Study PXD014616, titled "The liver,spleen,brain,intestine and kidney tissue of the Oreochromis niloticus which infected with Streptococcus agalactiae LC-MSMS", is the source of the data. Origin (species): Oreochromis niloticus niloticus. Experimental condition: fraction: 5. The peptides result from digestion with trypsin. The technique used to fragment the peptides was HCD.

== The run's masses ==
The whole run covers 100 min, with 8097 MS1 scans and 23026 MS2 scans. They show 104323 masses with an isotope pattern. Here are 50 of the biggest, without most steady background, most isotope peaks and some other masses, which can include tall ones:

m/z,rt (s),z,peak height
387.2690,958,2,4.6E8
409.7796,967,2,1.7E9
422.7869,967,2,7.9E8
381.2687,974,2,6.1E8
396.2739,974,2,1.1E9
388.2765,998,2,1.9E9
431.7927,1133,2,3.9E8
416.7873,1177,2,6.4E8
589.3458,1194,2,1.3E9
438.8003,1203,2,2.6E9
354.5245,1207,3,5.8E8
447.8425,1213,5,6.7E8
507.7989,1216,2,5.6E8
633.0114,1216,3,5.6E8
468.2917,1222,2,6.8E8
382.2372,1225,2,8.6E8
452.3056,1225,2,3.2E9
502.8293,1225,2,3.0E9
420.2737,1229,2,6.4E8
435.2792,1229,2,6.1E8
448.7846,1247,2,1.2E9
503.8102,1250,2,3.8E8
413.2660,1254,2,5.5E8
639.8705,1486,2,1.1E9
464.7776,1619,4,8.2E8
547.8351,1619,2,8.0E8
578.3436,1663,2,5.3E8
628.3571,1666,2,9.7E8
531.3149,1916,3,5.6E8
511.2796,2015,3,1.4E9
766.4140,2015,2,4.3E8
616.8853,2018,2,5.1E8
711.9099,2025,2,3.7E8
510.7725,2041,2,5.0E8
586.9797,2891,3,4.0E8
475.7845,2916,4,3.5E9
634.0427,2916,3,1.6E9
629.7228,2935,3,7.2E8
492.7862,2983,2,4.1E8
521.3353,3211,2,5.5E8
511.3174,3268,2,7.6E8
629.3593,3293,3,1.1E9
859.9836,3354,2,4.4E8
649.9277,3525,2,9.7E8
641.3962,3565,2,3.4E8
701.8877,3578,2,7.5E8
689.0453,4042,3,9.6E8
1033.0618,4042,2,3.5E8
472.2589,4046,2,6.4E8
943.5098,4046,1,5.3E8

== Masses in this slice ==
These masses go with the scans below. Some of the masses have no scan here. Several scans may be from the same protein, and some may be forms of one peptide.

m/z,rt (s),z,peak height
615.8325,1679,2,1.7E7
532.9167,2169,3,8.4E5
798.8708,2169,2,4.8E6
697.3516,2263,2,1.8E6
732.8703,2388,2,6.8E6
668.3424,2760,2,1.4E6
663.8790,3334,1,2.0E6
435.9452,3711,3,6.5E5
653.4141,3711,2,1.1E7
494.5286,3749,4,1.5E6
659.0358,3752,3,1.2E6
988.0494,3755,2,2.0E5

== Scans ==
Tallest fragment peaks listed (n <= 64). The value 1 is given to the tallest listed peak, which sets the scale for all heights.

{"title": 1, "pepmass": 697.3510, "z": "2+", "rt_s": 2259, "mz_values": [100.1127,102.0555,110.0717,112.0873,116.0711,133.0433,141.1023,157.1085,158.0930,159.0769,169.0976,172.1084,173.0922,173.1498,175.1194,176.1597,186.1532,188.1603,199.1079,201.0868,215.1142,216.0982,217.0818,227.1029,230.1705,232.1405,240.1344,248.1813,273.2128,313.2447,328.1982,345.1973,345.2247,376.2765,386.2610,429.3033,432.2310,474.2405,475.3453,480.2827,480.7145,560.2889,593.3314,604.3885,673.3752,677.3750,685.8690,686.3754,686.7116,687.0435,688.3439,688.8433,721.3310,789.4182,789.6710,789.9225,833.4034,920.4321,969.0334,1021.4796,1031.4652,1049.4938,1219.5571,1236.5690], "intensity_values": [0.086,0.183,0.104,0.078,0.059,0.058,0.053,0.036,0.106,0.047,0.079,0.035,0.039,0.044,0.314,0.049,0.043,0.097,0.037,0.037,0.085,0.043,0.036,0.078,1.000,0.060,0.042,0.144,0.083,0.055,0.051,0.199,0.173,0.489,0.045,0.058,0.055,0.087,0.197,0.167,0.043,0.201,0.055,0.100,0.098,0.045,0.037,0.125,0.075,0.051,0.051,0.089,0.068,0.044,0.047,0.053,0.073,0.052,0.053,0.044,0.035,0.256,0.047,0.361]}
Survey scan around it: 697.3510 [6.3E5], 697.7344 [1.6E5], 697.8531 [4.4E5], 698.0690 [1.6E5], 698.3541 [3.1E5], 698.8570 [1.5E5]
Ion assignments: y1 (175.1194); y2 (232.1405); y3 (345.2247); y6 (721.3310); b1 (345.1973); b2 (432.2310); b3 (560.2889); b4 (673.3752); b5 (833.4034); b6 (920.4321); y1-H2O (157.1085); y1-NH3 (158.0930); y2-NH3 (215.1142); y3-NH3 (328.1982); b7-H2O (1031.4652); precursor-H2O^2 (688.3439); precursor-NH3^2 (688.8433); imm(E) (102.0555); imm(R-NH3) (112.0873); imm(C(cam)) (133.0433); tag ion (230.1705)
Leading candidate: (tmt)-DSQIC(cam)SEIGR (almost certain)

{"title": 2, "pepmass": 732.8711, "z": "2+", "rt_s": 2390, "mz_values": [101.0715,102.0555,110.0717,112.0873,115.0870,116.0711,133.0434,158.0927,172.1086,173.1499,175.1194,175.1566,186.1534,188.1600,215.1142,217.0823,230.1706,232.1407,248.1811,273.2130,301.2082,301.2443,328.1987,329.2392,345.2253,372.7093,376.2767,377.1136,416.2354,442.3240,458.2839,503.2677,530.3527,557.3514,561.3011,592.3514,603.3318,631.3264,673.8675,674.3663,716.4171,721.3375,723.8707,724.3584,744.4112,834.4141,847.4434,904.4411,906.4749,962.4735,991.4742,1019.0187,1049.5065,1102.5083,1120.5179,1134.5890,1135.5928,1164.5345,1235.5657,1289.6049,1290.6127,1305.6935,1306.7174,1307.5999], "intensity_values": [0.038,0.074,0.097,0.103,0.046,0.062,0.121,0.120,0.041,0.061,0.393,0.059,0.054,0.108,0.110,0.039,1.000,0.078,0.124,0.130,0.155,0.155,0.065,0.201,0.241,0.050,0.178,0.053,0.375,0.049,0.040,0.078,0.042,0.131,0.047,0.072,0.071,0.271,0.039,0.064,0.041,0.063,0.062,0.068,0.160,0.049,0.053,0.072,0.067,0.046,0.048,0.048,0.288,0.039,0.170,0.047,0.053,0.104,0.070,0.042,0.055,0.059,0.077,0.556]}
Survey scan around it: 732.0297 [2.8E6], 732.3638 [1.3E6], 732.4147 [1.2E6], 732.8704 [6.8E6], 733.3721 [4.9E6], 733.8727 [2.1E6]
Relative to scan 1, the neutral mass is about 71.04 Da heavier. Recurring here: that scan's y1, y2, y3 and y6. Shifted by that mass: scan 1's b1 to 416.2354 (b2 here), b2 to 503.2677 (b3 here), b3 to 631.3264 (b4 here), b4 to 744.4112 (b5 here), b5 to 904.4411 (b6 here).
Ion assignments: y1 (175.1194); y2 (232.1407); y3 (345.2253); y5 (561.3011); y6 (721.3375); y7 (834.4141); y8 (962.4735); y9 (1049.5065); y10 (1164.5345); b1 (301.2082); b2 (416.2354); b3 (503.2677); b4 (631.3264); b5 (744.4112); b6 (904.4411); b7 (991.4742); b8 (1120.5179); b10 (1290.6127); y1-NH3 (158.0927); y2-NH3 (215.1142); y3-NH3 (328.1987); b8-H2O (1102.5083); a1 (273.2130); a4 (603.3318); a5 (716.4171); precursor-H2O^2 (723.8707); precursor-NH3^2 (724.3584); int SE (217.0823); int C(cam)SE (377.1136); imm(Q) (101.0715); imm(E) (102.0555); imm(R-NH3) (112.0873); imm(C(cam)) (133.0434); tag ion (230.1706)
Leading candidate: (tmt)-ADSQIC(cam)SEIGR (almost certain)

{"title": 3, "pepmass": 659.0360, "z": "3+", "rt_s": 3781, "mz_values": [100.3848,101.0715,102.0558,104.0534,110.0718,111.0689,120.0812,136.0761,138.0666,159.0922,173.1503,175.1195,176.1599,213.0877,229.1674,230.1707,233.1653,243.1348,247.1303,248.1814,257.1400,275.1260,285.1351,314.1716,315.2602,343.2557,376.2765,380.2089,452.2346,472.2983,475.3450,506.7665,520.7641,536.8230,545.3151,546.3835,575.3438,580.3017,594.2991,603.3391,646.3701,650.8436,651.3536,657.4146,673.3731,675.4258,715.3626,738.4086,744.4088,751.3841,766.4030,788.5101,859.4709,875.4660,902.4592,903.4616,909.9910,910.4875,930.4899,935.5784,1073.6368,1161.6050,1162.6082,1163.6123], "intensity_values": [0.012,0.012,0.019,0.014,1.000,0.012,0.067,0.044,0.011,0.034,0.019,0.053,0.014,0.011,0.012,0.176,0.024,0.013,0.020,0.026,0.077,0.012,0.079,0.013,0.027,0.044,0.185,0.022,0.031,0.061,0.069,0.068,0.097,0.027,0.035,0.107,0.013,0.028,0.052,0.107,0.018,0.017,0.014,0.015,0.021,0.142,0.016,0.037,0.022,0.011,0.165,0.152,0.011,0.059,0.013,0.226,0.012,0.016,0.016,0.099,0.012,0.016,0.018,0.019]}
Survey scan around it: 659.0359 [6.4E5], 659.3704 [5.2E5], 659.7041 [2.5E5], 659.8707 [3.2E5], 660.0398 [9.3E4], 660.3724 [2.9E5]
Ion assignments: y1 (376.2765); y2 (475.3450); y3 (546.3835); y4 (675.4258); y5 (788.5101); y6 (935.5784); y7^2 (536.8230); b1 (343.2557); b2 (472.2983); b3 (603.3391); b4 (766.4030); b5 (903.4616); b5^2 (452.2346); b6^2 (520.7641); b7^2 (594.2991); b8^2 (650.8436); b9^2 (715.3626); y4-H2O (657.4146); a1 (315.2602); a3 (575.3438); a4 (738.4086); a5 (875.4660); int IE (243.1348); int HH-CO (247.1303); int HF-CO (257.1400); int HH (275.1260); int HF (285.1351); int IEA (314.1716); imm(E) (102.0558); imm(M) (104.0534); imm(H) (110.0718); imm(F) (120.0812); imm(Y) (136.0761); tag ion (230.1707)
Leading candidate: (tmt)-IEMYHHFIEAVK(tmt) (almost certain)

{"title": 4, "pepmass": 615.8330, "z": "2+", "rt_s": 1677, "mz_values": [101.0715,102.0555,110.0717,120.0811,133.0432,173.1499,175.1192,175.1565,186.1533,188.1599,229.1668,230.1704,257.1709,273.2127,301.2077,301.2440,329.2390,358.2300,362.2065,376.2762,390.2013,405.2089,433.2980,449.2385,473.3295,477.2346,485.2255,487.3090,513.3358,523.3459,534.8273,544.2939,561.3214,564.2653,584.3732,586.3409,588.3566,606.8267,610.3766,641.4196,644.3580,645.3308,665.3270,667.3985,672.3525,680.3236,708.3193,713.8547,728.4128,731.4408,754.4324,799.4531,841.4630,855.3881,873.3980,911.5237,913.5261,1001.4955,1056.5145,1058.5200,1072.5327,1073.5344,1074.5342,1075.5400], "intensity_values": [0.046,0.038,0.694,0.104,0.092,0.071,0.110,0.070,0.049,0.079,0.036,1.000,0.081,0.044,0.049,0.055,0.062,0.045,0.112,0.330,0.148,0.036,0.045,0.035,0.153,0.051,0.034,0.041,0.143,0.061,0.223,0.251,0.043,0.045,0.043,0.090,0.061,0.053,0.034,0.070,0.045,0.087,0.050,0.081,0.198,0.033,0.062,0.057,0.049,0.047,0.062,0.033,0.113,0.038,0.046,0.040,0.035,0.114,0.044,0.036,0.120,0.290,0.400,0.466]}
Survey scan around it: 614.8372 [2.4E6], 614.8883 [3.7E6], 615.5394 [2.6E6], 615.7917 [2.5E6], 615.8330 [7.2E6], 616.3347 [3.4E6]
Ion assignments: y1 (376.2762); y2 (523.3459); y3 (610.3766); y4 (667.3985); y5 (754.4324); y6 (841.4630); b1 (390.2013); b2 (477.2346); b3 (564.2653); b5 (708.3193); b6 (855.3881); a1 (362.2065); a2 (449.2385); a5 (680.3236); precursor-H2O^2 (606.8267); imm(F) (120.0811); imm(C(cam)) (133.0432); tag ion (230.1704)
Leading candidate: (tmt)-C(cam)SSGSFK(tmt) (almost certain)

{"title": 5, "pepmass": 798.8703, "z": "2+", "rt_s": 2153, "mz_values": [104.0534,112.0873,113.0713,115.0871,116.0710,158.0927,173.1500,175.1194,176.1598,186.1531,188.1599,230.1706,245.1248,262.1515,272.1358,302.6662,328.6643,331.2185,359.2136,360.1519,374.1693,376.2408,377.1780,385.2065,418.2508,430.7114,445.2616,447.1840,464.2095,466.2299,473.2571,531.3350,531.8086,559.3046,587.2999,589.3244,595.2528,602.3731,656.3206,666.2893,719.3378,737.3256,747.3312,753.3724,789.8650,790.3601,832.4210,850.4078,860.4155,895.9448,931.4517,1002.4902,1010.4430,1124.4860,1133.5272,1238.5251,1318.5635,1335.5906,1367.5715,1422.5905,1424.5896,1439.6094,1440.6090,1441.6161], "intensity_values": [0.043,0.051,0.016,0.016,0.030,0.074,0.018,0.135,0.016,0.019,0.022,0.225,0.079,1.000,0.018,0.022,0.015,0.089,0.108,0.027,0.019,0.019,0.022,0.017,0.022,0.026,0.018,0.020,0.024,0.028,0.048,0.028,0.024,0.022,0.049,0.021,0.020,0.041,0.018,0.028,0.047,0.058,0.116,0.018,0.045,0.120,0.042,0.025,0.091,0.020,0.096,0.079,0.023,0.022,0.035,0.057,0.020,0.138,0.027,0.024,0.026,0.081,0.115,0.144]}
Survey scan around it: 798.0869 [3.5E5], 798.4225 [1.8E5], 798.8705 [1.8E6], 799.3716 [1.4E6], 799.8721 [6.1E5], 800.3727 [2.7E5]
Ion assignments: y1 (175.1194); y2 (262.1515); y3 (377.1780); y4 (464.2095); y5 (595.2528); y6 (666.2893); y7 (737.3256); y8 (850.4078); y9 (1010.4430); y10 (1124.4860); y11 (1238.5251); b1 (359.2136); b2 (473.2571); b3 (587.2999); b4 (747.3312); b5 (860.4155); b6 (931.4517); b7 (1002.4902); b8 (1133.5272); b10 (1335.5906); y1-NH3 (158.0927); y2-NH3 (245.1248); y3-NH3 (360.1519); y4-NH3 (447.1840); b10-NH3 (1318.5635); a1 (331.2185); a2 (445.2616); a3 (559.3046); a4 (719.3378); a5 (832.4210); precursor-H2O^2 (789.8650); precursor-NH3^2 (790.3601); imm(M) (104.0534); imm(R-NH3) (112.0873); tag ion (230.1706)
Leading candidate: (tmt)-ENNC(cam)IAAMSDSR (almost certain)

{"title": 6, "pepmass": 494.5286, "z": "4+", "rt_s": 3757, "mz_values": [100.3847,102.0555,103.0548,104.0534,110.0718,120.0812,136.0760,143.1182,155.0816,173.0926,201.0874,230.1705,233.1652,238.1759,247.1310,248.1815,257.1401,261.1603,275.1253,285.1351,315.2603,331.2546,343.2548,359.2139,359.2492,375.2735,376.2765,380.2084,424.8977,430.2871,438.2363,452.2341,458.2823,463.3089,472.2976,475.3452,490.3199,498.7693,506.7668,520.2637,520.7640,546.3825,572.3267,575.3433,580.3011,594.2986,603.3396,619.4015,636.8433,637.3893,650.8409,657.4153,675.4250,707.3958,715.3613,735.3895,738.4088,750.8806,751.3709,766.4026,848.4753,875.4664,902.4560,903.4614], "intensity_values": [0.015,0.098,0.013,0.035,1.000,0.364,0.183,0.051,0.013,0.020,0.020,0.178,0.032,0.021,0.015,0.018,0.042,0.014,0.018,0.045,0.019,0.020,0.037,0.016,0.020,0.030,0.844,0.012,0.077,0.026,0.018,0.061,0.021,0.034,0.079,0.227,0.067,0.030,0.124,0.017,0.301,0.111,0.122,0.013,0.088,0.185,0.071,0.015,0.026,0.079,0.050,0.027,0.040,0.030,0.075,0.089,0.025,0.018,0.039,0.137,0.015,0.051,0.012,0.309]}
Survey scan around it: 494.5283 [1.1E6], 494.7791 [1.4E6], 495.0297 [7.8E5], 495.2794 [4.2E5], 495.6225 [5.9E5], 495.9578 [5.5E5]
Same neutral mass as scan 3, in a different charge state and at about the same time. The peaks in common include scan 3's b6^2, b7^2, b8^2, b9^2, y1, y2, y3 and y4.
Ion assignments: y1 (376.2765); y2 (475.3452); y2^2 (238.1759); y3 (546.3825); y4 (675.4250); b1 (343.2548); b2 (472.2976); b3 (603.3396); b4 (766.4026); b5 (903.4614); b5^2 (452.2341); b6^2 (520.7640); b7^2 (594.2986); b8^2 (650.8409); b9^2 (715.3613); b10^2 (750.8806); y1-NH3 (359.2492); y4-H2O (657.4153); a1 (315.2603); a3 (575.3433); a4 (738.4088); a5 (875.4664); int EA-CO (173.0926); int EA (201.0874); int FI-CO (233.1652); int HH-CO (247.1310); int HF-CO (257.1401); int FI (261.1603); int HH (275.1253); int HF (285.1351); imm(E) (102.0555); imm(M) (104.0534); imm(H) (110.0718); imm(F) (120.0812); imm(Y) (136.0760); tag ion (230.1705)
Leading candidate: (tmt)-IEMYHHFIEAVK(tmt) (almost certain)

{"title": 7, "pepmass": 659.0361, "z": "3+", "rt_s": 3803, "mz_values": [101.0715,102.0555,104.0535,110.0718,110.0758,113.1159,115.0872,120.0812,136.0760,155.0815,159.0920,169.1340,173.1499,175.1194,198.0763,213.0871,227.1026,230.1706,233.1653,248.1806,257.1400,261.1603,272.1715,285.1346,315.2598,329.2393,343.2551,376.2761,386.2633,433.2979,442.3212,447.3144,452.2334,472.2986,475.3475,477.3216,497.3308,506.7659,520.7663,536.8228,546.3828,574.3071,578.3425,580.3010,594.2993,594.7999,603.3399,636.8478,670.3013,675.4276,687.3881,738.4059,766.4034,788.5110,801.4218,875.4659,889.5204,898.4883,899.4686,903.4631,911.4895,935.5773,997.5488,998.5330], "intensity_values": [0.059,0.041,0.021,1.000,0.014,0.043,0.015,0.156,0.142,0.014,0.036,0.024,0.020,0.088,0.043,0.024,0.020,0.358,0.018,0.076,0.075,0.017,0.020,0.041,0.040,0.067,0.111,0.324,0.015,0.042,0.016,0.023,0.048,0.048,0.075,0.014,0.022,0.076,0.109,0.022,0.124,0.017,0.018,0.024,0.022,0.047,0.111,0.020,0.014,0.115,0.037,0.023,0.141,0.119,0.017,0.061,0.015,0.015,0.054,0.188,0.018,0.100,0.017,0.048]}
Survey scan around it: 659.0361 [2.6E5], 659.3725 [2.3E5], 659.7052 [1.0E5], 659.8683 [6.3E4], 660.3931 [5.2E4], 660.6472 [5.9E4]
The same precursor as scan 3 and at about the same time. The peaks in common include that scan's b7^2, y1, y2, y3, y4, y5, y6 and y7^2.
Ion assignments: y1 (376.2761); y2 (475.3475); y3 (546.3828); y4 (675.4276); y5 (788.5110); y6 (935.5773); y7^2 (536.8228); b1 (343.2551); b2 (472.2986); b3 (603.3399); b4 (766.4034); b5 (903.4631); b5^2 (452.2334); b6^2 (520.7663); b7^2 (594.2993); a1 (315.2598); a4 (738.4059); a5 (875.4659); int FI-CO (233.1653); int HF-CO (257.1400); int FI (261.1603); int HF (285.1346); imm(E) (102.0555); imm(M) (104.0535); imm(H) (110.0718); imm(F) (120.0812); imm(Y) (136.0760); tag ion (230.1706)
Leading candidate: (tmt)-IEMYHHFIEAVK(tmt) (almost certain)

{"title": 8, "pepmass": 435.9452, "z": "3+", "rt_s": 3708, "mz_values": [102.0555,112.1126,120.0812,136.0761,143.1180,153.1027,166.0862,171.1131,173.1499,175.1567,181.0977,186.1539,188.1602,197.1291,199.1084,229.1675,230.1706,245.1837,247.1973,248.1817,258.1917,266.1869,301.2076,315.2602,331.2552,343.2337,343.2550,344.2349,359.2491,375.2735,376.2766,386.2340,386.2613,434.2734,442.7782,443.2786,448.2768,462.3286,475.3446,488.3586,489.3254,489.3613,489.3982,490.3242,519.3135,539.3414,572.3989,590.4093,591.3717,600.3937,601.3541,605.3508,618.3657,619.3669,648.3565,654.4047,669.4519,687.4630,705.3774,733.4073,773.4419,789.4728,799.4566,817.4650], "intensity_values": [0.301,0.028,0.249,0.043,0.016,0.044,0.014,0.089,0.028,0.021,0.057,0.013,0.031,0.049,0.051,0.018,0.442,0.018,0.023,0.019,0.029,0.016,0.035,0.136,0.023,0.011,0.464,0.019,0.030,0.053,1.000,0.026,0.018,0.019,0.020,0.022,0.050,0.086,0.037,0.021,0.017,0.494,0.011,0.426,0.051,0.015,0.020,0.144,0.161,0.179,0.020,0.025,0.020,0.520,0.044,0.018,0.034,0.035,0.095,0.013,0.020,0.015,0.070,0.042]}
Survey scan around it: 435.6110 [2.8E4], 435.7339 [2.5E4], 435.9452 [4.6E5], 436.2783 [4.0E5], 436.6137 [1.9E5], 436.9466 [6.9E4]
Ion assignments: y1 (376.2766); y2 (489.3613); y2^2 (245.1837); y3 (590.4093); y4 (687.4630); y4^2 (344.2349); b1 (343.2550); b2 (490.3242); b3 (619.3669); b5 (817.4650); y1-NH3 (359.2491); y3-H2O (572.3989); y4-H2O (669.4519); b3-H2O (601.3541); b5-H2O (799.4566); a1 (315.2602); a2 (462.3286); a3 (591.3717); a5 (789.4728); int PT-CO (171.1131); int PT-H2O (181.0977); int PT (199.1084); imm(E) (102.0555); imm(F) (120.0812); tag ion (230.1706)
Leading candidate: (tmt)-LFEPTIK(tmt) (almost certain)

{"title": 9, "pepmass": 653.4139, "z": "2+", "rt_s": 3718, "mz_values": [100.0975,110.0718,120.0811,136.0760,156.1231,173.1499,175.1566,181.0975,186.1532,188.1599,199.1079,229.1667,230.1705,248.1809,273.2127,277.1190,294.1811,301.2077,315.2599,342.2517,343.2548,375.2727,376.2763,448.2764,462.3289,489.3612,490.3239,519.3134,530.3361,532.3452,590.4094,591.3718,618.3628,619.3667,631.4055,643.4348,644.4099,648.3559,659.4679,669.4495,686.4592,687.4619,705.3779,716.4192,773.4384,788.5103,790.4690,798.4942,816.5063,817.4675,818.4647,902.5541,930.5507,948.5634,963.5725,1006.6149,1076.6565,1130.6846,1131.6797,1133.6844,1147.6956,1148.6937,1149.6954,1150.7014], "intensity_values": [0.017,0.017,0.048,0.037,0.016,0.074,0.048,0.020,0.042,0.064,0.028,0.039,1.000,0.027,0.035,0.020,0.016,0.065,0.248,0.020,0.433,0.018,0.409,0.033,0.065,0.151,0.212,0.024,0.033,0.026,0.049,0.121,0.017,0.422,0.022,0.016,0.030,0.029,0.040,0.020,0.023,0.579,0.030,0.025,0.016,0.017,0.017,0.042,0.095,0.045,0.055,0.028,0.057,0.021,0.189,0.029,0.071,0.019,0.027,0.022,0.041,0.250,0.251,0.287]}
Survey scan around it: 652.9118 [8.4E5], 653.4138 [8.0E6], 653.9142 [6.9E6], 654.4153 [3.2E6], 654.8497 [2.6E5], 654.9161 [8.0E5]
Same neutral mass as scan 8, at another charge and at about the same time. Shared peaks include scan 8's b1, b2, b3, b5, y1, y2, y3 and y4.
Ion assignments: y1 (376.2763); y2 (489.3612); y3 (590.4094); y4 (687.4619); y5 (816.5063); y6 (963.5725); b1 (343.2548); b2 (490.3239); b3 (619.3667); b4 (716.4192); b5 (817.4675); b6 (930.5507); y4-H2O (669.4495); y5-H2O (798.4942); a1 (315.2599); a2 (462.3289); a3 (591.3718); a6 (902.5541); precursor-H2O^2 (644.4099); int PT-H2O (181.0975); int PT (199.1079); int FE (277.1190); imm(F) (120.0811); tag ion (230.1705)
Leading candidate: (tmt)-LFEPTIK(tmt) (almost certain)
Likely also present: (tmt)-AFAEGILK(tmt) (2+), giving b2 (448.2764); b3 (519.3134); b4 (648.3559); y4 (659.4679); b5 (705.3779); y5 (788.5103); b6 (818.4647); y7 (1006.6149)

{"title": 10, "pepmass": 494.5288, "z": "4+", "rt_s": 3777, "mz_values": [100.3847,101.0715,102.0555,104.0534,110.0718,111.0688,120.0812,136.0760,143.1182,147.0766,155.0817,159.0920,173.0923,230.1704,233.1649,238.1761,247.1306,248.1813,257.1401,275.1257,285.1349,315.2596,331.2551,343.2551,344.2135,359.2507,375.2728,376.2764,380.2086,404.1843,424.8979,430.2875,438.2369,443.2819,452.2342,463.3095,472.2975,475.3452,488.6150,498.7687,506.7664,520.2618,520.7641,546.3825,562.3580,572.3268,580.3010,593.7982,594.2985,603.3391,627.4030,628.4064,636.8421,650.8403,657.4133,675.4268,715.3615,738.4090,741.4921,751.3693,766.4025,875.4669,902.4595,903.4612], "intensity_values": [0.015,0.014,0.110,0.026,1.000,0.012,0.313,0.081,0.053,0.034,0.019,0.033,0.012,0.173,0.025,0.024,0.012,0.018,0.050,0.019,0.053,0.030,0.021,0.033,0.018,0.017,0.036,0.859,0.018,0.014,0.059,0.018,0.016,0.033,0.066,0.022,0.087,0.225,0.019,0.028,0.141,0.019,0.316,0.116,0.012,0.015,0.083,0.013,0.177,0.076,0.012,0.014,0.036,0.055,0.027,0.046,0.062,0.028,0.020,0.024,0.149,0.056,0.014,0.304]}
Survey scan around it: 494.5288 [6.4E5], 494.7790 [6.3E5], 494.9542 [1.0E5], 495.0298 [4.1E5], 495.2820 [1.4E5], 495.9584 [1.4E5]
The same neutral mass as scan 3, in a different charge state and at about the same time. Shared peaks include that scan's b6^2, b7^2, b8^2, b9^2, y1, y2, y3 and y4.
Ion assignments: y1 (376.2764); y2 (475.3452); y2^2 (238.1761); y3 (546.3825); y4 (675.4268); b1 (343.2551); b2 (472.2975); b3 (603.3391); b4 (766.4025); b5 (903.4612); b5^2 (452.2342); b6^2 (520.7641); b7^2 (594.2985); b8^2 (650.8403); b9^2 (715.3615); y1-NH3 (359.2507); y4-H2O (657.4133); a1 (315.2596); a4 (738.4090); a5 (875.4669); int HH-CO (247.1306); int HF-CO (257.1401); int HH (275.1257); int HF (285.1349); imm(E) (102.0555); imm(M) (104.0534); imm(H) (110.0718); imm(F) (120.0812); imm(Y) (136.0760); tag ion (230.1704)
Leading candidate: (tmt)-IEMYHHFIEAVK(tmt) (almost certain)

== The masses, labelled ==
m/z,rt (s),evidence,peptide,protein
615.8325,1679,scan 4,(tmt)-C(cam)SSGSFK(tmt),ggt5b
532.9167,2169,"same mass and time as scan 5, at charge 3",(tmt)-ENNC(cam)IAAMSDSR,ggt5b
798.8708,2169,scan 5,(tmt)-ENNC(cam)IAAMSDSR,ggt5b
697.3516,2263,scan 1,(tmt)-DSQIC(cam)SEIGR,ggt5b
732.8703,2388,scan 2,(tmt)-ADSQIC(cam)SEIGR,ggt5b
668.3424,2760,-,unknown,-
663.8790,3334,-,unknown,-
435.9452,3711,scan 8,(tmt)-LFEPTIK(tmt),ggt5b
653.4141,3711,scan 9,(tmt)-LFEPTIK(tmt),ggt5b
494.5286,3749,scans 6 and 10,(tmt)-IEMYHHFIEAVK(tmt),ggt5b
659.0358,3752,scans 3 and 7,(tmt)-IEMYHHFIEAVK(tmt),ggt5b
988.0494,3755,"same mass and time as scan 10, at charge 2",(tmt)-IEMYHHFIEAVK(tmt),ggt5b

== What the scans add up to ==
- Scans 1, 2, 3, 4, 5, 6, 7, 8, 9 and 10: 6 peptides of Glutathione hydrolase (ggt5b, I3K8I4). These scans cover residues 36-42, 48-58, 161-167, 313-324 and 538-549 of its 557 residues.